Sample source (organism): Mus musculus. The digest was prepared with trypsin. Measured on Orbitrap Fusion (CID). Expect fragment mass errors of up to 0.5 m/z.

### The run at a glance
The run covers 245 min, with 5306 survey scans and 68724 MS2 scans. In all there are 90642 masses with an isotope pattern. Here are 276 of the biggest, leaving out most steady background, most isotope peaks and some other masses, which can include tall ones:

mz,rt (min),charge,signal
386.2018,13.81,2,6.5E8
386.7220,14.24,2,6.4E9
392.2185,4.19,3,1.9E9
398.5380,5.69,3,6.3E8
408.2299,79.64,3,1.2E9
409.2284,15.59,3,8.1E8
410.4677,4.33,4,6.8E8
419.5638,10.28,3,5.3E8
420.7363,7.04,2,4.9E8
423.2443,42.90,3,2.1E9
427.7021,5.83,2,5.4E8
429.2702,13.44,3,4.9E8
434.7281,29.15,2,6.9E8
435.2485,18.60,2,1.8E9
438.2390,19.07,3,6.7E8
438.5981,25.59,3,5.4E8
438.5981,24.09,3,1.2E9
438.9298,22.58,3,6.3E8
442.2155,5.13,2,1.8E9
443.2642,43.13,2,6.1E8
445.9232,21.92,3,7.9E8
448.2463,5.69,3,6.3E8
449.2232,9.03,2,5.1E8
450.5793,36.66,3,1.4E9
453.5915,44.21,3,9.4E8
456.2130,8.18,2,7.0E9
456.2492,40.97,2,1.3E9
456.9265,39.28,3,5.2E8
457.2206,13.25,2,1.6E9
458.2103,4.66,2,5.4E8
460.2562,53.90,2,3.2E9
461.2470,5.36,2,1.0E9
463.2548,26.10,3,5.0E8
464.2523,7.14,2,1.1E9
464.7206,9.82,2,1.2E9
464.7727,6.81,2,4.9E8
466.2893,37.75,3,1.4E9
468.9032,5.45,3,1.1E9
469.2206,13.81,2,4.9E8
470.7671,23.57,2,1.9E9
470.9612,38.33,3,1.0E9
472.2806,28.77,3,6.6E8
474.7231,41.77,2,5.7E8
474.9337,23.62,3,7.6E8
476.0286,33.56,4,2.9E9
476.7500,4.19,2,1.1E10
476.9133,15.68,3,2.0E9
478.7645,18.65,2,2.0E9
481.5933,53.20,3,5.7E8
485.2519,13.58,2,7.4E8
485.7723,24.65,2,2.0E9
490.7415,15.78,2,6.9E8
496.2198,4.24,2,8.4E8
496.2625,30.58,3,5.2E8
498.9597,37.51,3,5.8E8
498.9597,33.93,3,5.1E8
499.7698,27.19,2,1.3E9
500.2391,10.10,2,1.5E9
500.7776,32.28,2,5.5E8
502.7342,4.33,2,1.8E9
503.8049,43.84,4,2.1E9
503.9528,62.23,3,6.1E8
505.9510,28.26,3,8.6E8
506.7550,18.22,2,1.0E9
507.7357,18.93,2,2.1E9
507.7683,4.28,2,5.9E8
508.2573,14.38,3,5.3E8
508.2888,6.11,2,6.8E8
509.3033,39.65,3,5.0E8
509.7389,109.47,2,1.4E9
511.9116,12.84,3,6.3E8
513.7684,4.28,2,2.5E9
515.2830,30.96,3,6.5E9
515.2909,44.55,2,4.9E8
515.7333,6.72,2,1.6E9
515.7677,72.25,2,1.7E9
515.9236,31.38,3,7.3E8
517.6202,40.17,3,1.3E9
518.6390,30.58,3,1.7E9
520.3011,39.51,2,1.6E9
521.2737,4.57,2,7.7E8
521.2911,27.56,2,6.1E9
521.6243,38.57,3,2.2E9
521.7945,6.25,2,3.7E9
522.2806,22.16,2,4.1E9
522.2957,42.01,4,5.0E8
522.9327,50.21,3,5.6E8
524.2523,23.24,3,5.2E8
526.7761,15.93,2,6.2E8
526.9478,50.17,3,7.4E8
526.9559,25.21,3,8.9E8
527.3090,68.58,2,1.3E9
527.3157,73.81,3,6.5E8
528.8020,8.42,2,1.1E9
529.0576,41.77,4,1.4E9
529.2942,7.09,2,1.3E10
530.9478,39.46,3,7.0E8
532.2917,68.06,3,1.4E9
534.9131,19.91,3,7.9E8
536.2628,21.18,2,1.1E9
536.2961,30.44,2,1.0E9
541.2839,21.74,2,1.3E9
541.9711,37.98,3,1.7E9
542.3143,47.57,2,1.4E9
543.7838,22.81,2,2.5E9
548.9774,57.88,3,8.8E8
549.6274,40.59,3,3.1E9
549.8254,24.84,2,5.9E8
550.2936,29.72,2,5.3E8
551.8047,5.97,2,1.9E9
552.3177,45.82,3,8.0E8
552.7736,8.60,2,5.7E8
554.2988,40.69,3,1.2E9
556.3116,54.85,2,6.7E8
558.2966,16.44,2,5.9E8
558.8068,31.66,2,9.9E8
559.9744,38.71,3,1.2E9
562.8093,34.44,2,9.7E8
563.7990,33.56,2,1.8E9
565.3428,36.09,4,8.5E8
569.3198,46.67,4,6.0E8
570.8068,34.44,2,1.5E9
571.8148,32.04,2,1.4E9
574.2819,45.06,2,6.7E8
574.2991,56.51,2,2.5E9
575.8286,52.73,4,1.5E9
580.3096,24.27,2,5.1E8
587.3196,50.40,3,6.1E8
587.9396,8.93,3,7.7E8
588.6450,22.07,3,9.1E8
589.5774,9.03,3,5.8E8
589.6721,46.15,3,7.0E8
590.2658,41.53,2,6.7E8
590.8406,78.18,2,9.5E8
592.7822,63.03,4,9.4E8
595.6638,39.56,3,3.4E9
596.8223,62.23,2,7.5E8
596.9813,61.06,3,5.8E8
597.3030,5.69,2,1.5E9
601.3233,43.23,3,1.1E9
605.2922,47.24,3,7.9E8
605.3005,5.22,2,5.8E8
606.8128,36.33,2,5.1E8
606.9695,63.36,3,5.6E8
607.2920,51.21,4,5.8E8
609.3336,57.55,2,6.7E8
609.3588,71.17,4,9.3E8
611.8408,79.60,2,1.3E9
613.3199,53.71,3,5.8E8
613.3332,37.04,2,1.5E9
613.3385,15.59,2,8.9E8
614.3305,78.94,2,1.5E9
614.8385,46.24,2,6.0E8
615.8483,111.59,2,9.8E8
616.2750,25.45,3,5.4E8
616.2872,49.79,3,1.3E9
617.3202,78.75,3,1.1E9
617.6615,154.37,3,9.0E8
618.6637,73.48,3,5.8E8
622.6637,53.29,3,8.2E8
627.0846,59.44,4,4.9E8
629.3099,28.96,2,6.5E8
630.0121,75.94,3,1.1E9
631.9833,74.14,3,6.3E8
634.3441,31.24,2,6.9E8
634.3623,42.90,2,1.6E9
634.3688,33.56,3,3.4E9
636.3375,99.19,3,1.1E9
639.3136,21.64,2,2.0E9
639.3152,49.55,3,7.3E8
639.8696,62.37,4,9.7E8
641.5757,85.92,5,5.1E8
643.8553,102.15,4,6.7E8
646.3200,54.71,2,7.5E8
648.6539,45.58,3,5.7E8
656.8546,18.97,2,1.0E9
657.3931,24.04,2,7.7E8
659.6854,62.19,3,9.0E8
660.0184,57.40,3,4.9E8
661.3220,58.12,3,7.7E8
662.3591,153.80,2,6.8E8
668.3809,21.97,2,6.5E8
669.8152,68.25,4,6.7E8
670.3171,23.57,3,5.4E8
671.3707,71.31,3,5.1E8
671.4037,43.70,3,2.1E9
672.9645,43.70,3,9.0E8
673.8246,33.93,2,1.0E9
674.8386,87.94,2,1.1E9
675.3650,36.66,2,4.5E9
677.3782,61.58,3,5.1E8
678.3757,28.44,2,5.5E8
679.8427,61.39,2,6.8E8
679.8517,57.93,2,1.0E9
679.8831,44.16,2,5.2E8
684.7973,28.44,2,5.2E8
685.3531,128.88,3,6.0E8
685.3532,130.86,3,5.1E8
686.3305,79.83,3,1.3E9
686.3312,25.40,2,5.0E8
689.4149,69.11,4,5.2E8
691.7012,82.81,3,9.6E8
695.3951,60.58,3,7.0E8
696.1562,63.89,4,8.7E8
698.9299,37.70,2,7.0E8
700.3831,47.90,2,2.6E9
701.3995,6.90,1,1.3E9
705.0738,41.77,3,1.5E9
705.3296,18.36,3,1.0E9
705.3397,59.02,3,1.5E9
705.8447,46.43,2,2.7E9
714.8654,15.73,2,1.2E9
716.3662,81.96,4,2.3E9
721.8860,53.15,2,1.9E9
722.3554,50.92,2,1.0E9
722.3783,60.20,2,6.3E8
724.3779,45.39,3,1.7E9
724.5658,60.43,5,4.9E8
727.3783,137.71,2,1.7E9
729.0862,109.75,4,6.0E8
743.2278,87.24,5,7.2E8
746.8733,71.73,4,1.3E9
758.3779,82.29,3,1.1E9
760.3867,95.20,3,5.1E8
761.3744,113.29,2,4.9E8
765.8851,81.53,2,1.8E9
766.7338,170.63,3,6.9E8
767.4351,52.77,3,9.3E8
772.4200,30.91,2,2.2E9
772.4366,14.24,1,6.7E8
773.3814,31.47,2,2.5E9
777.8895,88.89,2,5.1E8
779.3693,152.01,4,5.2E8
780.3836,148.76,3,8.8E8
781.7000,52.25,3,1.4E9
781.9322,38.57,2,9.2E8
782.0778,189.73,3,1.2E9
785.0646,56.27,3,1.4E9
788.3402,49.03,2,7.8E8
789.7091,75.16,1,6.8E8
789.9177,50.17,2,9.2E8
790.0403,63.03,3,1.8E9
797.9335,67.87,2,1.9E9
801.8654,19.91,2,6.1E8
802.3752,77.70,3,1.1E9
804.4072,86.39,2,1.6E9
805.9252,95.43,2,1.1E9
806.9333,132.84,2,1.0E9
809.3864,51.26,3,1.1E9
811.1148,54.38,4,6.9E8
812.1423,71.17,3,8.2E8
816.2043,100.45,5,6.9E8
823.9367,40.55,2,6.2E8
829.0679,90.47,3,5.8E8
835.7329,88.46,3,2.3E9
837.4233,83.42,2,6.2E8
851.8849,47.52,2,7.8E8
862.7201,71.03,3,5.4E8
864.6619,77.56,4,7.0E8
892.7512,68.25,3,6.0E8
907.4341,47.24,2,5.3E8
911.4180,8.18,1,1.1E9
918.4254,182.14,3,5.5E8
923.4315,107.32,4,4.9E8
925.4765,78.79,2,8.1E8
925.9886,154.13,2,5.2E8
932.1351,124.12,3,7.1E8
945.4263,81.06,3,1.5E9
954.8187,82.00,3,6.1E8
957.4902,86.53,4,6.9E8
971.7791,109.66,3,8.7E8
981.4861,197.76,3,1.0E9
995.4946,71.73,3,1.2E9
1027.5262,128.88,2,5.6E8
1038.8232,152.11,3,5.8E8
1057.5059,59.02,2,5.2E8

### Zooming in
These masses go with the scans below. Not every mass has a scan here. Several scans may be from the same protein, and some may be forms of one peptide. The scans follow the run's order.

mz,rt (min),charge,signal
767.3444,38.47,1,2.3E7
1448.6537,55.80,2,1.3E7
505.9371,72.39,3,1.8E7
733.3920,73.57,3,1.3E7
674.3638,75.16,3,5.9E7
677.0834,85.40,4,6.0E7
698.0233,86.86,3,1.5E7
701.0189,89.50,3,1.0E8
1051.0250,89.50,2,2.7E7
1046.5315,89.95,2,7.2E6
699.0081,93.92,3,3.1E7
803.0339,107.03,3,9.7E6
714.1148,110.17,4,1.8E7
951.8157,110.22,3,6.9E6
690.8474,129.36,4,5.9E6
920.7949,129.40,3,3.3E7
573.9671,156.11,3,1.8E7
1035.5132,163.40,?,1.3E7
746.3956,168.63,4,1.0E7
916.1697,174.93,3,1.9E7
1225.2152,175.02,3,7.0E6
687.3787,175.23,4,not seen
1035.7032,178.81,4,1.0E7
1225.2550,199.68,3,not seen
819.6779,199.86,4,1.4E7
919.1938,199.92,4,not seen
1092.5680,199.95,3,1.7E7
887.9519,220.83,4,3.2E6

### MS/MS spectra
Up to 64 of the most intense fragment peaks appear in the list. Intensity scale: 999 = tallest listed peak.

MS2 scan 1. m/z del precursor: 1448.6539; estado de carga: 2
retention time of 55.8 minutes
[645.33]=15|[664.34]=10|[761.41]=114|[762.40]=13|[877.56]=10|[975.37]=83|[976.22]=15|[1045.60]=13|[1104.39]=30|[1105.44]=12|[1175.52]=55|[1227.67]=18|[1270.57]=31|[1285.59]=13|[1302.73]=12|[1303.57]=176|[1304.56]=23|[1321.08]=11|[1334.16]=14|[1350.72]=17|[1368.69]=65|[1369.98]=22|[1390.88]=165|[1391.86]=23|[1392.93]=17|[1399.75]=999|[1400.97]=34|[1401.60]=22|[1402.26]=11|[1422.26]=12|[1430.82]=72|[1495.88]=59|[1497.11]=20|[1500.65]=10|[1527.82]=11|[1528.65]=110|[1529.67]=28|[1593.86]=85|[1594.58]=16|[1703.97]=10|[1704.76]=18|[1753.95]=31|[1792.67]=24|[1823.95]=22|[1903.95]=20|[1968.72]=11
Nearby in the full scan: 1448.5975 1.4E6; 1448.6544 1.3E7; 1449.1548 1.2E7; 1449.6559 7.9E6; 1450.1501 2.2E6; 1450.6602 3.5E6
Peak labels:
761.41	y5+
1368.69	y10+
1593.86	y12+ +PQ
1792.67	y14+ +AQ
975.37	b8+
1104.39	b9+ +E
1175.52	b10+ +A
1303.57	b11+ +Q
1528.65	b13+ +PQ
1753.95	b15+ +PQ
1045.60	y8-H3PO4+
1270.57	y10-H3PO4+
1495.88	y12-H3PO4+
1399.75	precursor-H3PO4++
762.40	y5+ isotope
976.22	b8+ isotope
1105.44	b9+ isotope
1304.56	b11+ isotope
1529.67	b13+ isotope
Sequence: (+229.16)-DGGGENTDEAQPQPQSQS(+79.97)PSSNK(+229.16) (0.75) / (+229.16)-DGGGENTDEAQPQPQS(+79.97)QSPSSNK(+229.16) (0.20)
Too few site-determining ions to place the modification firmly.
Protein: Serine/threonine-protein phosphatase 2A 56 kDa regulatory subunit (Ppp2r5d, Q7TNL5)

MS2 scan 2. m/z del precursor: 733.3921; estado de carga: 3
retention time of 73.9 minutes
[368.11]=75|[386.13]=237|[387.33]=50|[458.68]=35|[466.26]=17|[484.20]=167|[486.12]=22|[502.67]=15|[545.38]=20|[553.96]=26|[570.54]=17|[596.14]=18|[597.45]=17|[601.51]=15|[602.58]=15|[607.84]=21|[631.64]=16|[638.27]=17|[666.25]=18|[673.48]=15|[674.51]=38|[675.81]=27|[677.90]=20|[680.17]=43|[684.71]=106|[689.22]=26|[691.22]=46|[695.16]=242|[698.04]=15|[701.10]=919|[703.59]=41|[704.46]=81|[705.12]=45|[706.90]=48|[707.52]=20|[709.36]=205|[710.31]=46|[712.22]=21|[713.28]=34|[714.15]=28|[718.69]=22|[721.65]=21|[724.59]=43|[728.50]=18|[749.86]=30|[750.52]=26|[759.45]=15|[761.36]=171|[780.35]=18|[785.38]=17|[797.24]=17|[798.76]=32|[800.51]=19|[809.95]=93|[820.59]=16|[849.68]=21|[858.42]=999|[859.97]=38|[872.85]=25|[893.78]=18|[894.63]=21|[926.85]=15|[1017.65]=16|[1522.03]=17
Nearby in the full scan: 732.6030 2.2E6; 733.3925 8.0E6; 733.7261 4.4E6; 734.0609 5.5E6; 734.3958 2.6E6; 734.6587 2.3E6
Peak labels:
458.68	y6++
761.36	y12++
809.95	y13++ +P
858.42	y14++ +P
484.20	b2+ +(+229.16)-SS(+79.97)
703.59	y11-H2O++
386.13	b2-H3PO4+
701.10	precursor-H3PO4+++
Sequence: (+229.16)-SS(+79.97)PPPPLPAEERPGTK(+229.16) (0.85) / (+229.16)-S(+79.97)SPPPPLPAEERPGTK(+229.16) (0.10)
Too few site-determining ions to place the modification firmly.
Protein: Protein capicua homolog (Cic, Q924A2)

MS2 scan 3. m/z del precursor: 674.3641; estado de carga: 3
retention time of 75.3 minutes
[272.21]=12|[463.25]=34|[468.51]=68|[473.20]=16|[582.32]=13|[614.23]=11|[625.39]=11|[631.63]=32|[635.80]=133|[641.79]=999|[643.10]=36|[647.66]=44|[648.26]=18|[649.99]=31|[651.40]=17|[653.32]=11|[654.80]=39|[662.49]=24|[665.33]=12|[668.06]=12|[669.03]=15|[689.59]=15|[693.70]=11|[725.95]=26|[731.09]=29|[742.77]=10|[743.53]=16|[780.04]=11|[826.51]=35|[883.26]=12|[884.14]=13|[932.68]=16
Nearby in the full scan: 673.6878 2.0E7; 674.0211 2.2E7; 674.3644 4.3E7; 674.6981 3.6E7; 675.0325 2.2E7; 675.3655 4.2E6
Peak labels:
463.25	y2+ +SK(+229.16)
468.51	y4++ +K(+229.16)D
725.95	y9++
731.09	b10-H3PO4++
641.79	precursor-H3PO4+++
Sequence: (+229.16)-SSS(+79.97)ISSIDK(+229.16)DSK(+229.16) (0.35) / (+229.16)-S(+79.97)SSISSIDK(+229.16)DSK(+229.16) (0.30) / (+229.16)-SS(+79.97)SISSIDK(+229.16)DSK(+229.16) (0.30)
Too few site-determining ions to place the modification firmly.
Protein: Syntaxin-binding protein 5-like (Stxbp5l, Q5DQR4)

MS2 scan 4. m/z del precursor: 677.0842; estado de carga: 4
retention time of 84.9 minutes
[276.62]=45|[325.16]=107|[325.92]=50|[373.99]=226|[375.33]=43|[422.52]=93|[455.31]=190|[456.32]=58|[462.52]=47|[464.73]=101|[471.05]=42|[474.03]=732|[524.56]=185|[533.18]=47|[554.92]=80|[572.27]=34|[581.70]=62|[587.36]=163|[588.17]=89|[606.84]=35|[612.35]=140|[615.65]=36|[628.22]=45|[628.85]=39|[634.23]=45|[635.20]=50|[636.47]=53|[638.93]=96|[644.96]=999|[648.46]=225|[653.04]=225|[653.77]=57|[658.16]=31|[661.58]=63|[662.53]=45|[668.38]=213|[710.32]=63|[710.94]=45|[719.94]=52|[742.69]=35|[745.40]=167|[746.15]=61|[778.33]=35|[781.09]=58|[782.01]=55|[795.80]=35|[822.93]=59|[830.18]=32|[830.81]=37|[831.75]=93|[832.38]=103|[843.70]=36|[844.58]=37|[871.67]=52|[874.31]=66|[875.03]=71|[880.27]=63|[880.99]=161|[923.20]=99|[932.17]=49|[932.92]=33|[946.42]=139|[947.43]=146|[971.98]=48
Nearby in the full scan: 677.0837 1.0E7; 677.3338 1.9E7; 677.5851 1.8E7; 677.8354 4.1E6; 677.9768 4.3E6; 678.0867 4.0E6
Peak labels:
375.33	y3+ +AER
533.18	y5+ +AS
634.23	y6+ +T
946.42	y10+
474.03	y10++
455.31	b2+ +(+229.16)-PQ
422.52	b6++
832.38	y9-NH3+
745.40	b14-H3PO4++
781.09	b15-H3PO4++
831.75	b16-H3PO4++
653.04	precursor-H3PO4++++
456.32	b2+ isotope
Sequence: (+229.16)-PQPPPPPPS(+79.97)AASPGATPGSATASAER (0.90)

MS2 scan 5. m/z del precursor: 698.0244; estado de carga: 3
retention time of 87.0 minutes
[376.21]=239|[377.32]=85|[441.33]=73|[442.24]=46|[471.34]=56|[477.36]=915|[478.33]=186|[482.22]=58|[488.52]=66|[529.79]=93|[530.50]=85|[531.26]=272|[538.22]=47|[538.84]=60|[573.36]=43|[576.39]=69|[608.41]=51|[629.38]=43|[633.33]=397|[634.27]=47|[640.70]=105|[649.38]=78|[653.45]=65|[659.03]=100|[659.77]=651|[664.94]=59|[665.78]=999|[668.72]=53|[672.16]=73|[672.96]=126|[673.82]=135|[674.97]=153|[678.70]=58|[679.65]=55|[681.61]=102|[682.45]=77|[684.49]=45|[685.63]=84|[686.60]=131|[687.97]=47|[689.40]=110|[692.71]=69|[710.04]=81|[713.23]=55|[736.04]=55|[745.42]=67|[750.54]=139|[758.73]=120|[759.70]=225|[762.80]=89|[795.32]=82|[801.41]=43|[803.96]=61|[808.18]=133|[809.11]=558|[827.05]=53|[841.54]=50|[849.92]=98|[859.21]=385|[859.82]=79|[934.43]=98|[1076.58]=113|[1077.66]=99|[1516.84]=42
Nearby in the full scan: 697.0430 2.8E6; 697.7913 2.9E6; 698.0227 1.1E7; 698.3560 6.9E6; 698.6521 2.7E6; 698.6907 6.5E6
Peak labels:
376.21	y1+ +K(+229.16)
477.36	y2+ +T
576.39	y3+ +V
633.33	y4+ +G
1516.84	b13+
758.73	b13++
808.18	b14++ +V
859.21	b15++ +T
745.42	y5-NH3+
573.36	b10-H3PO4++
681.61	b12-H3PO4++
710.04	b13-H3PO4++
759.70	b14-H3PO4++
849.92	b15-H2O++
377.32	y1+ isotope
478.33	y2+ isotope
634.27	y4+ isotope
Sequence: (+229.16)-SLS(+79.97)GSTNTVSSEGVTK(+229.16) (0.20) / (+229.16)-SLSGS(+79.97)TNTVSSEGVTK(+229.16) (0.15) / (+229.16)-SLSGSTNTVS(+79.97)SEGVTK(+229.16) (0.15) / (+229.16)-S(+79.97)LSGSTNTVSSEGVTK(+229.16) (0.15)
Too few site-determining ions to place the modification firmly.
Protein: Syntaxin-binding protein 5-like (Stxbp5l, Q5DQR4), if the peptide is right

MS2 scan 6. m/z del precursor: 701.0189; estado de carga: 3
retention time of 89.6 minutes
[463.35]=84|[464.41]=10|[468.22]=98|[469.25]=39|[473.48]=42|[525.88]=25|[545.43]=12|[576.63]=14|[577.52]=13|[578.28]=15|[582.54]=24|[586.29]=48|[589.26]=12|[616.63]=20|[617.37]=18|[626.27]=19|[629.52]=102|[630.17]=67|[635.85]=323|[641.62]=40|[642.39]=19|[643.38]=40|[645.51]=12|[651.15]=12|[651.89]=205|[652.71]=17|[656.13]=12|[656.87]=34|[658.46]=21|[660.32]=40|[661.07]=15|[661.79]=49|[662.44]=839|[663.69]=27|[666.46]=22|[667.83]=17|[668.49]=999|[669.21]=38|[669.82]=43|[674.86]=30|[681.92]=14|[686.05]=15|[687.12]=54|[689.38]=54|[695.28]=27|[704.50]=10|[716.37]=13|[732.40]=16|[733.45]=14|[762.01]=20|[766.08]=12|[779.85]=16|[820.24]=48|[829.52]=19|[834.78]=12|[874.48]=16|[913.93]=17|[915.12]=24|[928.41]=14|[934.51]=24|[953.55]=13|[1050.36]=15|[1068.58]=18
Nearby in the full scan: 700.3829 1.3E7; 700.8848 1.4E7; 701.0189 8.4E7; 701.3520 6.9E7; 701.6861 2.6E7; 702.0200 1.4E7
Peak labels:
463.35	y2+ +SK(+229.16)
468.22	y4++ +K(+229.16)D
582.54	y6++ +ID
660.32	y8-H3PO4++
586.29	b4-H3PO4+
668.49	precursor-H3PO4+++
464.41	y2+ isotope
Sequence: (+229.16)-S(+79.97)SSISS(+79.97)IDK(+229.16)DSK(+229.16) (0.20) / (+229.16)-S(+79.97)SSIS(+79.97)SIDK(+229.16)DSK(+229.16) (0.15) / (+229.16)-SS(+79.97)SISS(+79.97)IDK(+229.16)DSK(+229.16) (0.15) / (+229.16)-SS(+79.97)SIS(+79.97)SIDK(+229.16)DSK(+229.16) (0.15)
Too few site-determining ions to place the modification firmly.
Protein: Syntaxin-binding protein 5-like (Stxbp5l, Q5DQR4), if the peptide is right

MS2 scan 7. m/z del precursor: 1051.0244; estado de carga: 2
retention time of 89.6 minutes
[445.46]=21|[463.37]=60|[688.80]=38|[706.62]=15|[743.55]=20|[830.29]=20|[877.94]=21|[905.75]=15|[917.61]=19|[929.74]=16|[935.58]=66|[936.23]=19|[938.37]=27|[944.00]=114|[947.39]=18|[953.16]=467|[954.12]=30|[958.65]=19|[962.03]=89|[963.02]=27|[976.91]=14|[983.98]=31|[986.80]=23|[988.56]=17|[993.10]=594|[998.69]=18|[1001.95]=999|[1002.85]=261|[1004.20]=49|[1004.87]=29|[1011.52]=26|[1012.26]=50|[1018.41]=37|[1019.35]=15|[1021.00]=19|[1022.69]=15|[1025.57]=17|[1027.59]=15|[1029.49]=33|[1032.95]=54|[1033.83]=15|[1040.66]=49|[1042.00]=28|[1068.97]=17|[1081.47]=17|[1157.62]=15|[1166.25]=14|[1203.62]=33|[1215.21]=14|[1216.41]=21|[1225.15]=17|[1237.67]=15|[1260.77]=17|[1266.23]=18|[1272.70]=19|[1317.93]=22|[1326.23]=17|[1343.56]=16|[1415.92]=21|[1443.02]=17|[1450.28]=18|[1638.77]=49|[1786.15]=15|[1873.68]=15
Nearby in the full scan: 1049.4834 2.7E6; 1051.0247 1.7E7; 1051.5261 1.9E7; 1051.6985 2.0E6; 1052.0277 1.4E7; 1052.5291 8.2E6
Peak labels:
463.37	y2+ +SK(+229.16)
935.58	y4+ +K(+229.16)D
938.37	b6+
1638.77	b10+
445.46	y2-H2O+
1001.95	precursor-H3PO4++
1042.00	precursor-H2O++
Sequence: (+229.16)-SSS(+79.97)IS(+79.97)SIDK(+229.16)DSK(+229.16) (0.10) / (+229.16)-S(+79.97)SSIS(+79.97)SIDK(+229.16)DSK(+229.16) (0.10) / (+229.16)-S(+79.97)SS(+79.97)ISSIDK(+229.16)DSK(+229.16) (0.10) / (+229.16)-SSS(+79.97)ISS(+79.97)IDK(+229.16)DSK(+229.16) (0.10)
Too few site-determining ions to place the modification firmly.
Protein: Syntaxin-binding protein 5-like (Stxbp5l, Q5DQR4), if the peptide is right

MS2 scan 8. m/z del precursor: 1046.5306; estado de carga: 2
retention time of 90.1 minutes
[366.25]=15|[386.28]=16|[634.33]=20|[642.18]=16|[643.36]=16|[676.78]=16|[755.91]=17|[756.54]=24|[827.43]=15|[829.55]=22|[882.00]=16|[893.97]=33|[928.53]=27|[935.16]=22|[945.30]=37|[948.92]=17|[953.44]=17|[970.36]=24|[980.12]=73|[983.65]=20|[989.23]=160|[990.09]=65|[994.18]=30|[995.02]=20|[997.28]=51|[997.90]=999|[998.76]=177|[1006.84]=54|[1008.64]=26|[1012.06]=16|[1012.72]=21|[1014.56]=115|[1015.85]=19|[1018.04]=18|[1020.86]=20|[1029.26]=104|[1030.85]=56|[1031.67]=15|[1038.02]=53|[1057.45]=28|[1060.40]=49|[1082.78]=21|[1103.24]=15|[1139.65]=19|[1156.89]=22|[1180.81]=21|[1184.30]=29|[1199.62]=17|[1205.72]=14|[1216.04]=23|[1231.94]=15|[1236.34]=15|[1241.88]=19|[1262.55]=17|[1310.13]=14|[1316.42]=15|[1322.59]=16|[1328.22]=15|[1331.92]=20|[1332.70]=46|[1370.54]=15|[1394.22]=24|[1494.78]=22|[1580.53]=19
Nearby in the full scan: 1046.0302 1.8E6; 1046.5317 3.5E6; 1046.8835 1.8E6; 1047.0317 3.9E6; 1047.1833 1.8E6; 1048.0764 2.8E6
Peak labels:
1057.45	b8+
643.36	b5-H3PO4+
928.53	a7+
997.90	precursor-H3PO4++
Sequence: (+229.16)-SLSGS(+79.97)TNTVSSEGVTK(+229.16) (0.15) / (+229.16)-S(+79.97)LSGSTNTVSSEGVTK(+229.16) (0.10) / (+229.16)-SLS(+79.97)GSTNTVSSEGVTK(+229.16) (0.10) / (+229.16)-SLSGSTNT(+79.97)VSSEGVTK(+229.16) (0.05)
Too few site-determining ions to place the modification firmly.
Protein: Syntaxin-binding protein 5-like (Stxbp5l, Q5DQR4), if the peptide is right

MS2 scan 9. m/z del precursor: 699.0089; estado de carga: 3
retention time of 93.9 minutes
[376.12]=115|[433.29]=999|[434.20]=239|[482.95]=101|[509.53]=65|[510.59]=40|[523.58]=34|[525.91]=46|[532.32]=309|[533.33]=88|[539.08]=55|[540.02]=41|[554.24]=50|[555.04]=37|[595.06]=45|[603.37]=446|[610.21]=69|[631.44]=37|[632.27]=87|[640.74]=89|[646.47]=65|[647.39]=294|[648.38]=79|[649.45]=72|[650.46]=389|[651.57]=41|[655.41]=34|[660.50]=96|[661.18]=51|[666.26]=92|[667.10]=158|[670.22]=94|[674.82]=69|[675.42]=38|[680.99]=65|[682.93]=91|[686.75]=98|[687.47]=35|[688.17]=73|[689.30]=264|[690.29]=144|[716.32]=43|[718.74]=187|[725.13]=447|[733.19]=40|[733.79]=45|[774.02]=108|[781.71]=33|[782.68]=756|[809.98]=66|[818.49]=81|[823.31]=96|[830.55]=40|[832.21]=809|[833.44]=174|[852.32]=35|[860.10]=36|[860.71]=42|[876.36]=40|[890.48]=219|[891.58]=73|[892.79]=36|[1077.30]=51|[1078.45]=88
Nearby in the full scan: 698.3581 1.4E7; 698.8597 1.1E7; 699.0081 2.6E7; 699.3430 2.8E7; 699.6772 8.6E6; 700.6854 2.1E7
Peak labels:
433.29	y2+ +GK(+229.16)
532.32	y3+ +V
647.39	y4+ +D
833.44	y6+ +DA
890.48	y7+ +G
482.95	b6++
603.37	b8++ +LQ
632.27	b9++ +G
689.30	b10++ +D
725.13	b11++ +A
832.21	b13++ +DV
554.24	b8-H3PO4++
376.12	b5-H3PO4++ or y1+
782.68	b12++ or b13-H3PO4++
823.31	b13-NH3++ or b13-H2O++
666.26	precursor-H3PO4+++
434.20	y2+ isotope
533.33	y3+ isotope
648.38	y4+ isotope
891.58	y7+ isotope
Sequence: (+229.16)-SHS(+79.97)LDDLQGDADVGK(+229.16) (0.65) / (+229.16)-S(+79.97)HSLDDLQGDADVGK(+229.16) (0.35)
Too few site-determining ions to place the modification firmly.
Protein: SAM and SH3 domain-containing protein 1 (Sash1, P59808)

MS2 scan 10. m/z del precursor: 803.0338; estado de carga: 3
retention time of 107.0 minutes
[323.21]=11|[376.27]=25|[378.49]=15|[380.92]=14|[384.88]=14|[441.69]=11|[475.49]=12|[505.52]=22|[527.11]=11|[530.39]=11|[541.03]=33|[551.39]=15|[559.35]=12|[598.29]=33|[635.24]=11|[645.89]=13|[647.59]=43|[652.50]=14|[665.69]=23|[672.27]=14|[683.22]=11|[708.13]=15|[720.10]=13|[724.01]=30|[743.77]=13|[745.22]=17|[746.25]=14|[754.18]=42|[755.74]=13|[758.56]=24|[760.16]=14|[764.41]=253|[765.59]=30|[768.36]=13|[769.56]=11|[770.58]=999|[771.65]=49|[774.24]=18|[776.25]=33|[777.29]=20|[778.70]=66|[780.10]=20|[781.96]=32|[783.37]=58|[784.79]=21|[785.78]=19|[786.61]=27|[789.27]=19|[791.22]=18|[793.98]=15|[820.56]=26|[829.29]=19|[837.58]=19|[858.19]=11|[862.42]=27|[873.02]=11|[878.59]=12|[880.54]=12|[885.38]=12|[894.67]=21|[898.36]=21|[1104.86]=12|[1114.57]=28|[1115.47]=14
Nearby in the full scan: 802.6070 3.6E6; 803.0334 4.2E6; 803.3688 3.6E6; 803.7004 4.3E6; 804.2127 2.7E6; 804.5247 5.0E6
Peak labels:
376.27	y1+ +K(+229.16)
898.36	y5+
1114.57	y7+ +SE
820.56	y12++
647.59	b10++
541.03	b9-H3PO4++
598.29	b10-H3PO4++
770.58	precursor-H3PO4+++
1115.47	y7+ isotope
Sequence: (+229.16)-REGPVGGES(+79.97)DSEDMFEK(+229.16) (0.98)
Protein: Microtubule cross-linking factor 1 (Mtcl1, Q3UHU5)

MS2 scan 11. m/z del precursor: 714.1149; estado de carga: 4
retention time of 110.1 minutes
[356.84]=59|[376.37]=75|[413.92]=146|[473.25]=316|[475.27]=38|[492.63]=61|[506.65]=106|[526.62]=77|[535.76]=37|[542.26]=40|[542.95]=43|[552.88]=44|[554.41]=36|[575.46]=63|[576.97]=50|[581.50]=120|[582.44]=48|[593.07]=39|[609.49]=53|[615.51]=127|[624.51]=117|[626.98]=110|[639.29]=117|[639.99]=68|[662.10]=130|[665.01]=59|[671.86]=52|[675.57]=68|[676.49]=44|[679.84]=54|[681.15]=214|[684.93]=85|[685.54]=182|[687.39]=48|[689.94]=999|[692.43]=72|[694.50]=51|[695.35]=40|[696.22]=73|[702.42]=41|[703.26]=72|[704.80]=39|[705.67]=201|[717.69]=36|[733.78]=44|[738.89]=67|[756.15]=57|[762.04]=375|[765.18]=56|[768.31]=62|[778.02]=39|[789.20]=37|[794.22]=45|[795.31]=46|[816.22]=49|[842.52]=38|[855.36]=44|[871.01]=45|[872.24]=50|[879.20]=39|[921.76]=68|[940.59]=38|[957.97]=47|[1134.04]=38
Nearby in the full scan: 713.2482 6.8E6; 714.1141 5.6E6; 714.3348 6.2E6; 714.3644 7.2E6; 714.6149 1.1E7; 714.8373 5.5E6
Peak labels:
376.37	y1+ +K(+229.16)
473.25	y2+ +P
842.52	y10++
575.46	b5+
413.92	b7++ +HN
506.65	b8++ +W
581.50	b13+++
624.51	b14+++ +E
662.10	b15+++ +L
762.04	b18-H3PO4+++
689.94	precursor-H3PO4++++
Sequence: (+229.16)-GGSGSHNWGTVK(+229.16)DELTES(+79.97)PK(+229.16) (0.95)
Protein: SERPINE1 mRNA-binding protein 1 (Serbp1, Q9CY58)

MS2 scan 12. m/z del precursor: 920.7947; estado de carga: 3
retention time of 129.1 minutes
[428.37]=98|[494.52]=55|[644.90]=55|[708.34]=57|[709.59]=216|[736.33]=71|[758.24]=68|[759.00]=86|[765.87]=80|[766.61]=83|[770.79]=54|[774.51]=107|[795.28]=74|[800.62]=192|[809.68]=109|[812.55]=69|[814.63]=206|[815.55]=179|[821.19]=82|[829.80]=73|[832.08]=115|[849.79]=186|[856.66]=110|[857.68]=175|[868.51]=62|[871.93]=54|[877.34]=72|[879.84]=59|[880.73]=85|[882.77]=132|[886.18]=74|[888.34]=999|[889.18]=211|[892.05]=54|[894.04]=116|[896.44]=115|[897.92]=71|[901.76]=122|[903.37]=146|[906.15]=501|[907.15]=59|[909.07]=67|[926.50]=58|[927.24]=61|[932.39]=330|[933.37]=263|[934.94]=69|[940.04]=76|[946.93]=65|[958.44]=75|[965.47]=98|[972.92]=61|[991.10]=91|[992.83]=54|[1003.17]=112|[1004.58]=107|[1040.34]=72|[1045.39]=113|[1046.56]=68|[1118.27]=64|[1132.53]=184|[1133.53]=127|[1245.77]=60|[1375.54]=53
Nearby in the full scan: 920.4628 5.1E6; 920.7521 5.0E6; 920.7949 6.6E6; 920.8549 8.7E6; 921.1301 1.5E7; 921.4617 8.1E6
Peak labels:
736.33	y6+
932.39	y8+ +PV
1045.39	y9+ +L
1132.53	y10+ +S
1245.77	y11+ +I
1003.17	y18-H3PO4++
428.37	b4-H3PO4++
926.50	b5-H3PO4+
644.90	b8-H3PO4++
709.59	b9-H3PO4++
765.87	b10-H3PO4++
809.68	b11-H3PO4++
906.15	b12-H2O++
888.34	precursor-H3PO4+++
1046.56	y9+ isotope
1133.53	y10+ isotope
Sequence: (+229.16)-K(+229.16)AQS(+79.97)AAC(+57.02)MEISLPVTTEETR (0.90)
Protein: Syntaxin-binding protein 5-like (Stxbp5l, Q5DQR4)

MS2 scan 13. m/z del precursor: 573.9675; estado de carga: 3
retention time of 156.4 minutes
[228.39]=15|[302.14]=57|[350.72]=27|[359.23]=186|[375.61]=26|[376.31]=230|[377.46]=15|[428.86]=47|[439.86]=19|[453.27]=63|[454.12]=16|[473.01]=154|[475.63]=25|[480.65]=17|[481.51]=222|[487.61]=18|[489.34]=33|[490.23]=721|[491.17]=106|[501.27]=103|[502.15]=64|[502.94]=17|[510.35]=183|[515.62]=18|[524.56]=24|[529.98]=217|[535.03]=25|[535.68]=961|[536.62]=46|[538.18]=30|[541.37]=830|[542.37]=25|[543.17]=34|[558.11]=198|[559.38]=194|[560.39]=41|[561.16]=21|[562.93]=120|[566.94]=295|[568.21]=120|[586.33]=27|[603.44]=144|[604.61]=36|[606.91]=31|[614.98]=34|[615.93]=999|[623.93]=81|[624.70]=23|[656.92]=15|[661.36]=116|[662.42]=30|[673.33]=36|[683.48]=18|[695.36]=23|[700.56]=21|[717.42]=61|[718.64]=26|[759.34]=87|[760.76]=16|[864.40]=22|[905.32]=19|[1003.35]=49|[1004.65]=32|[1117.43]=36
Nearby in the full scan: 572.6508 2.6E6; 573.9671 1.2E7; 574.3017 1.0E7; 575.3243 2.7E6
Peak labels:
376.31	y1+ +K(+229.16)
490.23	y2+ +N
603.44	y3+ +L
717.42	y4+ +N
864.40	y5+ +F
481.51	y6++ +P
759.34	b4+
428.86	b5++ +P
1003.35	b6+ +F
1117.43	b7+ +N
559.38	b7++
615.93	b8++ +L
473.01	y6-NH3++
661.36	b4-H3PO4+
453.27	b6-H3PO4++
510.35	b7-H3PO4++
566.94	b8-H3PO4++
606.91	b8-H2O++
623.93	b9-H3PO4++
359.23	y1-NH3+ or y4++
541.37	precursor-H3PO4+++
568.21	precursor-H2O+++
377.46	y1+ isotope
491.17	y2+ isotope
604.61	y3+ isotope
662.42	b4-H3PO4+ isotope
Sequence: (+229.16)-QSS(+79.97)FPFNLNK(+229.16) (0.50) / (+229.16)-QS(+79.97)SFPFNLNK(+229.16) (0.50)
Too few site-determining ions to place the modification firmly.
Protein: Serine/threonine-protein phosphatase 2A 56 kDa regulatory subunit (Ppp2r5d, Q7TNL5)

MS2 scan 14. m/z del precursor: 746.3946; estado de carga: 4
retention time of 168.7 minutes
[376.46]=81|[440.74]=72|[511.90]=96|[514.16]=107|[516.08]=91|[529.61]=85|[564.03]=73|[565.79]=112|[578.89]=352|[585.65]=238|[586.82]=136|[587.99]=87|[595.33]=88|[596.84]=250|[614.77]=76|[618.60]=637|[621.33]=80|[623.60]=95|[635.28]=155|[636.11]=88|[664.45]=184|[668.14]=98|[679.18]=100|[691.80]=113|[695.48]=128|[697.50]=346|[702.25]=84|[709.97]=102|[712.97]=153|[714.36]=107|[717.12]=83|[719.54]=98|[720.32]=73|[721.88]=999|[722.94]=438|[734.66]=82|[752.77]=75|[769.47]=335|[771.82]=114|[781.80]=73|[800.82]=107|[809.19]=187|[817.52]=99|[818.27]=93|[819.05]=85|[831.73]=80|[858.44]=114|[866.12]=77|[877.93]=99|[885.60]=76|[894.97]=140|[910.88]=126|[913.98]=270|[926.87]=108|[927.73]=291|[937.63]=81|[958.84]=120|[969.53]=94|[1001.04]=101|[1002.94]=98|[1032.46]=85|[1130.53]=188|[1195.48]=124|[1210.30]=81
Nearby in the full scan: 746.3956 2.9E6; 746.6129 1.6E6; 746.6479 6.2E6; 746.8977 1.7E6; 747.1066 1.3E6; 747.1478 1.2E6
Peak labels:
769.47	y7+
1130.53	y10+ +PPS(+79.97)
800.82	y12++ +LK(+229.16)
913.98	y14++ +LI
440.74	b6++
578.89	b8++ +FE
635.28	b9++ +L
618.60	b12+++ +ILK(+229.16)
1032.46	y10-H3PO4+
926.87	b13-H3PO4++ or b12++
721.88	precursor-H3PO4++++
Sequence: (+229.16)-RAS(+79.97)GQAFELILK(+229.16)PPS(+79.97)PISEAPR (0.65)
Protein: Stathmin-2 (Stmn2, P55821), if the peptide is right

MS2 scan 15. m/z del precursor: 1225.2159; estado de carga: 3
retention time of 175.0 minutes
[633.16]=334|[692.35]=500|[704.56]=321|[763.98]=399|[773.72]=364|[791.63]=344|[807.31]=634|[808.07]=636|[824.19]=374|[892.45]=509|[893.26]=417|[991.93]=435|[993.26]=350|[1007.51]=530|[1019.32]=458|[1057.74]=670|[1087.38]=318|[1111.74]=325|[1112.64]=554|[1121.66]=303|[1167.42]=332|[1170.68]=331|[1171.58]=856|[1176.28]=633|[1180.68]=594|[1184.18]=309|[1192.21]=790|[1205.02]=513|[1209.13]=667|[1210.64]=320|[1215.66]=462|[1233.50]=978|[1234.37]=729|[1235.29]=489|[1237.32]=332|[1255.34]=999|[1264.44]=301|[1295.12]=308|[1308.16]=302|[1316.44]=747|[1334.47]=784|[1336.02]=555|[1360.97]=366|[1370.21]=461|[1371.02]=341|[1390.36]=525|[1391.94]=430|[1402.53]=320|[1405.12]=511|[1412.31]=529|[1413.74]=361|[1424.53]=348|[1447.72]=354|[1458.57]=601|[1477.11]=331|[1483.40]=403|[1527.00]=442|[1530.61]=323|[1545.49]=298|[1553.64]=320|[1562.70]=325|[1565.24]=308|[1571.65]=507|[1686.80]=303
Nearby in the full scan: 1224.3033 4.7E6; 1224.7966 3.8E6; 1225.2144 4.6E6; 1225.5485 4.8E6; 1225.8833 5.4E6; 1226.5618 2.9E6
Peak labels: no assignments
Sequence: unidentified

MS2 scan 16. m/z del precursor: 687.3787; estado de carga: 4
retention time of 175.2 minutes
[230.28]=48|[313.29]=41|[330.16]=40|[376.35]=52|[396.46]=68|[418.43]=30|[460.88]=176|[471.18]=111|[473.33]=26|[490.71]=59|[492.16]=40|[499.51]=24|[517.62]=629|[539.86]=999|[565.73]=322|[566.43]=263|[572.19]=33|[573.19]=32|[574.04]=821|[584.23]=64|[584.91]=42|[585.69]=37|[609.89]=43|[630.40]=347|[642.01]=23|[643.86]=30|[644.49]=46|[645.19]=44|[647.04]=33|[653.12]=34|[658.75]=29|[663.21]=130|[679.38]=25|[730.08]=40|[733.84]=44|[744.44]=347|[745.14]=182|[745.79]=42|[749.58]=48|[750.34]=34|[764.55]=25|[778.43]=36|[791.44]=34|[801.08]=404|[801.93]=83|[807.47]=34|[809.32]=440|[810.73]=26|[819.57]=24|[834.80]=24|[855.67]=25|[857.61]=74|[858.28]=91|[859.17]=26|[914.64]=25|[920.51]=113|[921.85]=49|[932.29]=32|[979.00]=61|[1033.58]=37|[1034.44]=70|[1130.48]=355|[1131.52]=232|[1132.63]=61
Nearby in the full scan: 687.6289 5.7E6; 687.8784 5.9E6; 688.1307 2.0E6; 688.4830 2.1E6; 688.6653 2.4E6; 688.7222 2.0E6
Peak labels:
1130.48	y10+
565.73	y10++
744.44	y11++ +K(+229.16)
801.08	y12++ +L
644.49	b5+
791.44	b6+ +F
920.51	b7+ +E
460.88	b7++
574.04	b9++ +LI
630.40	b10++ +L
809.32	b11++ +K(+229.16)
376.35	y7-H3PO4++
517.62	y9++ or b8++
663.21	precursor-H3PO4++++
1131.52	y10+ isotope
Sequence: (+229.16)-ASGQAFELILK(+229.16)PPSPIS(+79.97)EAPR (0.55) / (+229.16)-ASGQAFELILK(+229.16)PPS(+79.97)PISEAPR (0.45)
Too few site-determining ions to place the modification firmly.
Protein: Stathmin-2 (Stmn2, P55821)

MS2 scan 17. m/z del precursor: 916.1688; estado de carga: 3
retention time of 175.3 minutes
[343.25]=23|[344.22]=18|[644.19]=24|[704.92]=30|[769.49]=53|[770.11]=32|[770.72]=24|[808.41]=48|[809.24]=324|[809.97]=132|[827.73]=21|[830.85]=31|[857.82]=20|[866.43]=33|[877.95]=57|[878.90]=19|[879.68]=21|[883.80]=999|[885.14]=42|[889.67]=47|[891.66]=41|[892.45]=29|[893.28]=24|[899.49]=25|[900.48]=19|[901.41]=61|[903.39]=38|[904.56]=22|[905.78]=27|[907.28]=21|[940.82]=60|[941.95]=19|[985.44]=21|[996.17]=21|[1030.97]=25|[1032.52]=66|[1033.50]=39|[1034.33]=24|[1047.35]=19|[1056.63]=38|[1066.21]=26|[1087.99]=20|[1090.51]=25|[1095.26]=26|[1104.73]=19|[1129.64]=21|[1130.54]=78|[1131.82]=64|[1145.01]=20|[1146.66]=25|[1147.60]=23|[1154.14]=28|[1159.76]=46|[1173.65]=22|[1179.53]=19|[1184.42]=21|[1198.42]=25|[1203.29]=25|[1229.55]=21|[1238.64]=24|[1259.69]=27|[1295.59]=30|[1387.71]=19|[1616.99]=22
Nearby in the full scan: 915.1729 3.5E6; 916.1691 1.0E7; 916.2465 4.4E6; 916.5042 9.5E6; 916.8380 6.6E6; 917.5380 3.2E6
Peak labels:
343.25	y3+ +APR
769.49	y7+
1130.54	y10+ +PPS(+79.97)
1146.66	b9+
1259.69	b10+ +L
1616.99	b11+ +K(+229.16)
809.24	b11++
1032.52	y10-H3PO4+
809.97	y20-H2O+++
903.39	b7-NH3+
940.82	b14-H3PO4++
883.80	precursor-H3PO4+++
904.56	b7-NH3+ isotope
Sequence: (+229.16)-ASGQAFELILK(+229.16)PPS(+79.97)PISEAPR (0.98)
Protein: Stathmin-2 (Stmn2, P55821)

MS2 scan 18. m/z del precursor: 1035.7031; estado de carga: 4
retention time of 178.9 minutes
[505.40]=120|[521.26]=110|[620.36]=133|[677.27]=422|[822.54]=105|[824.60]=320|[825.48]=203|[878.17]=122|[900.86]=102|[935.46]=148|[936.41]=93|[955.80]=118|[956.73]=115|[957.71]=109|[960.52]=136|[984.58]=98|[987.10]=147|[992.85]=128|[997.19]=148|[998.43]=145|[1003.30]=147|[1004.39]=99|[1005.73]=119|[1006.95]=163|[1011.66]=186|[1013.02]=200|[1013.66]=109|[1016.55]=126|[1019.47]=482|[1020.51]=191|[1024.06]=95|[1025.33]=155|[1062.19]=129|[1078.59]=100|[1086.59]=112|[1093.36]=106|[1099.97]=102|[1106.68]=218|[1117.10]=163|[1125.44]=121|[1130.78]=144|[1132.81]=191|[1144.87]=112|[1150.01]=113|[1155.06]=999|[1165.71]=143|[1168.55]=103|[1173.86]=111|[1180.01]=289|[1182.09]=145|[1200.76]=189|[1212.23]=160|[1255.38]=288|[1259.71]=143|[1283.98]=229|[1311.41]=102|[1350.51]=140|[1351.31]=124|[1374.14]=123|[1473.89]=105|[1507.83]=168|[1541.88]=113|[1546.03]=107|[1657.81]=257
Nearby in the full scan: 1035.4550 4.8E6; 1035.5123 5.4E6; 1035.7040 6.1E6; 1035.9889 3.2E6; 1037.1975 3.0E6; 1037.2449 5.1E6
Peak labels: no assignments
Sequence: no peptide assigned

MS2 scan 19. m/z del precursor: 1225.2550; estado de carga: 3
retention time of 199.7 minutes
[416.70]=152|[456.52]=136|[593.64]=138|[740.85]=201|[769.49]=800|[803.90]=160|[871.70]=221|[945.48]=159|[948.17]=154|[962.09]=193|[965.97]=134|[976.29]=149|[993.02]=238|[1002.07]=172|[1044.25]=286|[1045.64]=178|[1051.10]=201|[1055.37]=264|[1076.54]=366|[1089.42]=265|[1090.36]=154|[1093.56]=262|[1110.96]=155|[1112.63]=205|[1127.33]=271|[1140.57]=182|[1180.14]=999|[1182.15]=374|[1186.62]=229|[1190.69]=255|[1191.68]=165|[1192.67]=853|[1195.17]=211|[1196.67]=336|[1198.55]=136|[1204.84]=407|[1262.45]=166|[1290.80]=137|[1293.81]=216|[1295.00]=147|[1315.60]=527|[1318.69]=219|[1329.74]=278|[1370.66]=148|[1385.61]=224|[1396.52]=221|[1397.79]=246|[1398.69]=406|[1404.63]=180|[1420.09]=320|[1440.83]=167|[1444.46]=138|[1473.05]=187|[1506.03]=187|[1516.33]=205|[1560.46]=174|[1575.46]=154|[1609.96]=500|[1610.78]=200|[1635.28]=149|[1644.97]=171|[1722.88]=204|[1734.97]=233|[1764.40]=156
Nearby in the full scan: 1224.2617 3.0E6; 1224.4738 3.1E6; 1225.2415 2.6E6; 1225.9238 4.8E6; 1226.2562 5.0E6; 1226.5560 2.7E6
Peak labels:
871.70	y8+
1196.67	y11+ +PDL
1440.83	y13+ +PF
769.49	y14++ +P
1180.14	y21++
1089.42	b7+
1315.60	b9+ +II
1722.88	b12+ +T(+79.97)PE
1609.96	b26++
803.90	y15-H2O++
1398.69	b10-H3PO4+
1190.69	b19-H3PO4++
1396.52	b23-H3PO4++
976.29	y18++ or b15-H3PO4++
1192.67	precursor-H3PO4+++
1090.36	b7+ isotope
Sequence: (+229.16)-LQC(+57.02)DVEDIIT(+79.97)PEPETSPPFPDLSSQLPPSR (0.60) / (+229.16)-LQC(+57.02)DVEDIITPEPETS(+79.97)PPFPDLSSQLPPSR (0.25)
Too few site-determining ions to place the modification firmly.
Protein: Syntaxin-binding protein 5-like (Stxbp5l, Q5DQR4)

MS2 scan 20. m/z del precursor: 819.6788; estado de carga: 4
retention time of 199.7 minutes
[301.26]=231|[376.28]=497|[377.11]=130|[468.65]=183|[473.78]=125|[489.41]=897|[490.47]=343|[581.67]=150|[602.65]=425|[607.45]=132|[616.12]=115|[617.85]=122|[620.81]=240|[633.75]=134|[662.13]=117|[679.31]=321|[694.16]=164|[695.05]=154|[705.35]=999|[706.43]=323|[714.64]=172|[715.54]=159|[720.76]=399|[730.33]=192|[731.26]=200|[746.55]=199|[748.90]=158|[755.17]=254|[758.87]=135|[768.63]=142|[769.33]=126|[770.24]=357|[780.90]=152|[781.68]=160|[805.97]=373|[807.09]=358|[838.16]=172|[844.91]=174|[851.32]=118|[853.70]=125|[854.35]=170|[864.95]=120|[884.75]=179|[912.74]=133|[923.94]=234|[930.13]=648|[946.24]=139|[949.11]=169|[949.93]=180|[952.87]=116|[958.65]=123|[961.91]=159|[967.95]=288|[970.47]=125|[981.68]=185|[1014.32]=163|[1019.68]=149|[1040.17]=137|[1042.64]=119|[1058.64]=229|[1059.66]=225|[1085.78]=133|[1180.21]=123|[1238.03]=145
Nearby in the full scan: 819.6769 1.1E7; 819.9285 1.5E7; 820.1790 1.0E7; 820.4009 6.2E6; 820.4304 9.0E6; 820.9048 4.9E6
Peak labels:
376.28	y1+ +K(+229.16)
489.41	y2+ +L
602.65	y3+ +L
730.33	y4+ +Q
958.65	y6+ +DI
679.31	y10++
884.75	y13++ +TET(+79.97)
949.11	y14++ +E
1238.03	y19++
301.26	b1+ +(+229.16)-A
705.35	b5+
755.17	b12++
720.76	y11-H3PO4++
377.11	y1+ isotope
490.47	y2+ isotope
706.43	b5+ isotope
Sequence: (+229.16)-APPPLPPVYSMETET(+79.97)PTAEDIQLLK(+229.16) (0.60) / (+229.16)-APPPLPPVYS(+79.97)METETPTAEDIQLLK(+229.16) (0.15) / (+229.16)-APPPLPPVYSMETETPT(+79.97)AEDIQLLK(+229.16) (0.10) / (+229.16)-APPPLPPVYSMET(+79.97)ETPTAEDIQLLK(+229.16) (0.05)
Too few site-determining ions to place the modification firmly.
Protein: Serine/threonine-protein phosphatase 2A 56 kDa regulatory subunit (Ppp2r5d, Q7TNL5)

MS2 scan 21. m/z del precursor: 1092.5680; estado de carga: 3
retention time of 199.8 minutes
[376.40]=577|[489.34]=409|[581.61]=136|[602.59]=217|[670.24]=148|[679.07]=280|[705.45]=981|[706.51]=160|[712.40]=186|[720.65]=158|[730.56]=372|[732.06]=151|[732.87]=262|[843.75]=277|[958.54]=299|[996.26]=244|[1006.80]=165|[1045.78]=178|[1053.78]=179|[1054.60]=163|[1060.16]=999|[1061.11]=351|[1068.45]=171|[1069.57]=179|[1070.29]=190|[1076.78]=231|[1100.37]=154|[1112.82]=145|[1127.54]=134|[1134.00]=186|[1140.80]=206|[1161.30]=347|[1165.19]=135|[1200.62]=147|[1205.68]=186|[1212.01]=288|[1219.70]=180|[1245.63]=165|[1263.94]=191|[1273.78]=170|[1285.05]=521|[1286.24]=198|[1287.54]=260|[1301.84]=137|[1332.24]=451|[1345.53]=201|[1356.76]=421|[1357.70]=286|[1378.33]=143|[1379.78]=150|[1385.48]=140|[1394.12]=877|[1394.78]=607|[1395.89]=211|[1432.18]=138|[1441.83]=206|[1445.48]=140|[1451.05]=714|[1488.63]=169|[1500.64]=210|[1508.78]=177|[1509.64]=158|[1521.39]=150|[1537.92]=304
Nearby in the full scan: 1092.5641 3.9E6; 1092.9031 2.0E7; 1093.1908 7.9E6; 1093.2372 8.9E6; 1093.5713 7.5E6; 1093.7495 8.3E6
Peak labels:
376.40	y1+ +K(+229.16)
489.34	y2+ +L
602.59	y3+ +L
730.56	y4+ +Q
843.75	y5+ +I
958.54	y6+ +D
1356.76	y10+
679.07	y10++
1537.92	y11+ +T(+79.97)
1488.63	y24++
705.45	b5+
1379.78	b11+
1508.78	b12+ +E
1273.78	b21++
1394.12	b23++ +QL
1451.05	b24++ +L
1069.57	y7-H2O+
720.65	y11-H3PO4++
1345.53	b23-H3PO4++
1385.48	b23-H2O++
1441.83	b24-H2O++
1060.16	precursor-H3PO4+++
706.51	b5+ isotope
1357.70	y10+ isotope
1509.64	b12+ isotope
Sequence: (+229.16)-APPPLPPVYSMETET(+79.97)PTAEDIQLLK(+229.16) (0.80) / (+229.16)-APPPLPPVYSMET(+79.97)ETPTAEDIQLLK(+229.16) (0.10)
Too few site-determining ions to place the modification firmly.
Protein: Serine/threonine-protein phosphatase 2A 56 kDa regulatory subunit (Ppp2r5d, Q7TNL5)

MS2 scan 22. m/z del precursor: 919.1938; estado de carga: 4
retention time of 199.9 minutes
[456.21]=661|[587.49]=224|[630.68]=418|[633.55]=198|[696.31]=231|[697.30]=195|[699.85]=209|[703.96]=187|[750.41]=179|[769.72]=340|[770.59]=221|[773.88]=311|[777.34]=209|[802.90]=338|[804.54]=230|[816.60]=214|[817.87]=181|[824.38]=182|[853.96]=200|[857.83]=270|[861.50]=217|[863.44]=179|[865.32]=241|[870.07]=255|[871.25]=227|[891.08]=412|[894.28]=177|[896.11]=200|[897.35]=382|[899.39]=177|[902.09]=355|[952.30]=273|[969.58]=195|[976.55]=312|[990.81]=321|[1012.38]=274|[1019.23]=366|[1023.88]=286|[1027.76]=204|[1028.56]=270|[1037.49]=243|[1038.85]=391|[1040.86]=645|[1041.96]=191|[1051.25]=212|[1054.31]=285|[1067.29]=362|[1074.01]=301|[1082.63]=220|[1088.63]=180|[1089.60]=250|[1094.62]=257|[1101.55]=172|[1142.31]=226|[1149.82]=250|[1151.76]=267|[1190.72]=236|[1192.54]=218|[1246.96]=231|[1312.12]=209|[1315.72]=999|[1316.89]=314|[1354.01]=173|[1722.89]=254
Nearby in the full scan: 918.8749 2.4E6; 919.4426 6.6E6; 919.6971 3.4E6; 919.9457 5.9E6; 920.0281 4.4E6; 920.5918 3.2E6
Peak labels:
456.21	y4+
769.72	y14++
863.44	y16++ +TS
1040.86	y19++ +EPE
1315.72	b9+
1722.89	b12+ +T(+79.97)PE
1082.63	y10-NH3+
1190.72	b19-H3PO4++
976.55	y18++ or b15-H3PO4++
1089.60	b7+ or y20++
1316.89	b9+ isotope
Sequence: (+229.16)-LQC(+57.02)DVEDIIT(+79.97)PEPETSPPFPDLSSQLPPSR (0.85)
Protein: Syntaxin-binding protein 5-like (Stxbp5l, Q5DQR4)

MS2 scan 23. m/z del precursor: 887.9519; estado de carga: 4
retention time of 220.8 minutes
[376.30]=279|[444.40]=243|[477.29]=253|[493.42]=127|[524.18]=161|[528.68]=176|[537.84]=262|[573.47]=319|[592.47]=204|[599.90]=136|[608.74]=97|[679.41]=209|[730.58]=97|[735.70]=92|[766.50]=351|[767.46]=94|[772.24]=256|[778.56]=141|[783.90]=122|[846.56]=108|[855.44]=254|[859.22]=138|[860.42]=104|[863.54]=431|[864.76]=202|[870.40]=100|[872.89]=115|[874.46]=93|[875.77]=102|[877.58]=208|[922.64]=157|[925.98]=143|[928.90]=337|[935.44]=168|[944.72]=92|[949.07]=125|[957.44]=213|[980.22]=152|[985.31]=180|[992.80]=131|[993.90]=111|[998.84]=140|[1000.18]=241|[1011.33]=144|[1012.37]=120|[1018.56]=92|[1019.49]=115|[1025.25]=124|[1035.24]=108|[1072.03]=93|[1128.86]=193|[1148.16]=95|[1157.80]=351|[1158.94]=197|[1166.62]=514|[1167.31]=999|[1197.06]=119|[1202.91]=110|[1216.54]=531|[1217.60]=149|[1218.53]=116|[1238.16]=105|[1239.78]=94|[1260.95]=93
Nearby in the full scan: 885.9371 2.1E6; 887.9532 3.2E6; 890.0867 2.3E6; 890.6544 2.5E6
Peak labels:
376.30	y1+ +K(+229.16)
477.29	y2+ +T
592.47	y3+ +D
679.41	y4+ +S
766.50	y5+ +S
992.80	y7+ +LL
1166.62	y21++
573.47	b9++
1216.54	b10+ +A
1000.18	b18++
1128.86	b21++ +SVA
1157.80	y21-H2O++
863.54	precursor-H3PO4++++
767.46	y5+ isotope
1217.60	b10+ isotope
Sequence: (+229.16)-S(+79.97)MSETGTAAAPGVSSELLSVAAQTLLSSDTK(+229.16) isolated at M+1 (0.40) / (+229.16)-SMS(+79.97)ETGTAAAPGVSSELLSVAAQTLLSSDTK(+229.16) isolated at M+1 (0.25) / (+229.16)-SMSET(+79.97)GTAAAPGVSSELLSVAAQTLLSSDTK(+229.16) isolated at M+1 (0.15) / (+229.16)-SMSETGT(+79.97)AAAPGVSSELLSVAAQTLLSSDTK(+229.16) isolated at M+1 (0.10)
Too few site-determining ions to place the modification firmly.
Protein: Protein capicua homolog (Cic, Q924A2)

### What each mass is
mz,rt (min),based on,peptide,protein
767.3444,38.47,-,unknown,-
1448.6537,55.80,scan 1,(+229.16)-DGGGENTDEAQPQPQSQS(+79.97)PSSNK(+229.16) (site uncertain),Ppp2r5d
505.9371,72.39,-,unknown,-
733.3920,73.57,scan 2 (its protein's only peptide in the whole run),(+229.16)-SS(+79.97)PPPPLPAEERPGTK(+229.16) (site uncertain),Cic (rests on one peptide)
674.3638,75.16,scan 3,(+229.16)-SSS(+79.97)ISSIDK(+229.16)DSK(+229.16) (site uncertain),Stxbp5l
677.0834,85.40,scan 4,(+229.16)-PQPPPPPPS(+79.97)AASPGATPGSATASAER,-
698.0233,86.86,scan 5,(+229.16)-SLS(+79.97)GSTNTVSSEGVTK(+229.16) (only a guess),"Stxbp5l, if the peptide is right"
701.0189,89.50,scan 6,(+229.16)-S(+79.97)SSISS(+79.97)IDK(+229.16)DSK(+229.16) (only a guess),"Stxbp5l, if the peptide is right"
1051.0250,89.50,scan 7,(+229.16)-SSS(+79.97)IS(+79.97)SIDK(+229.16)DSK(+229.16) (only a guess),"Stxbp5l, if the peptide is right"
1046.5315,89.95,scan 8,(+229.16)-SLSGS(+79.97)TNTVSSEGVTK(+229.16) (only a guess),"Stxbp5l, if the peptide is right"
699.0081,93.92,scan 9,(+229.16)-SHS(+79.97)LDDLQGDADVGK(+229.16) (site uncertain),Sash1
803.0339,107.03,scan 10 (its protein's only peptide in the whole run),(+229.16)-REGPVGGES(+79.97)DSEDMFEK(+229.16),Mtcl1 (rests on one peptide)
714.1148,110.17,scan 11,(+229.16)-GGSGSHNWGTVK(+229.16)DELTES(+79.97)PK(+229.16),Serbp1
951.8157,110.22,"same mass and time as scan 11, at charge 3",(+229.16)-GGSGSHNWGTVK(+229.16)DELTES(+79.97)PK(+229.16),Serbp1
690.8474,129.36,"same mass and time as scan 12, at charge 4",(+229.16)-K(+229.16)AQS(+79.97)AAC(+57.02)MEISLPVTTEETR,Stxbp5l
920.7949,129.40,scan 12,(+229.16)-K(+229.16)AQS(+79.97)AAC(+57.02)MEISLPVTTEETR,Stxbp5l
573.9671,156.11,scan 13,(+229.16)-QSS(+79.97)FPFNLNK(+229.16) (site uncertain),Ppp2r5d
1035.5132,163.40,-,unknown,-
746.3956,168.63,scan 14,(+229.16)-RAS(+79.97)GQAFELILK(+229.16)PPS(+79.97)PISEAPR (uncertain),"Stmn2, if the peptide is right"
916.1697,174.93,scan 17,(+229.16)-ASGQAFELILK(+229.16)PPS(+79.97)PISEAPR,Stmn2
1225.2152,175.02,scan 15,unknown,-
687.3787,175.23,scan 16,(+229.16)-ASGQAFELILK(+229.16)PPSPIS(+79.97)EAPR (site uncertain),Stmn2
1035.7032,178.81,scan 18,unknown,-
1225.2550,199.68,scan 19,(+229.16)-LQC(+57.02)DVEDIIT(+79.97)PEPETSPPFPDLSSQLPPSR (site uncertain),Stxbp5l
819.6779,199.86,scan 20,(+229.16)-APPPLPPVYSMETET(+79.97)PTAEDIQLLK(+229.16) (site uncertain),Ppp2r5d
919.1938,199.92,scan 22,(+229.16)-LQC(+57.02)DVEDIIT(+79.97)PEPETSPPFPDLSSQLPPSR,Stxbp5l
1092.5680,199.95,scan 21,(+229.16)-APPPLPPVYSMETET(+79.97)PTAEDIQLLK(+229.16) (site uncertain),Ppp2r5d
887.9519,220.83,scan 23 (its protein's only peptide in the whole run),(+229.16)-S(+79.97)MSETGTAAAPGVSSELLSVAAQTLLSSDTK(+229.16) isolated at M+1 (site uncertain),Cic (rests on one peptide)

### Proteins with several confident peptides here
- Scans 1, 13, 20 and 21: 3 peptides of Serine/threonine-protein phosphatase 2A 56 kDa regulatory subunit (Ppp2r5d, Q7TNL5). These scans cover residues 28-50, 80-89 and 517-541 of its 595 residues.
- Scans 2 and 23: 2 peptides of Protein capicua homolog (Cic, Q924A2). These scans cover residues 1206-1236 and 2147-2162 of its 2510 residues.
- Scans 3, 12, 19 and 22: 3 peptides of Syntaxin-binding protein 5-like (Stxbp5l, Q5DQR4). These scans cover residues 558-587, 789-808 and 817-828 of its 1185 residues. Scans 5, 6, 7 and 8 may belong here too.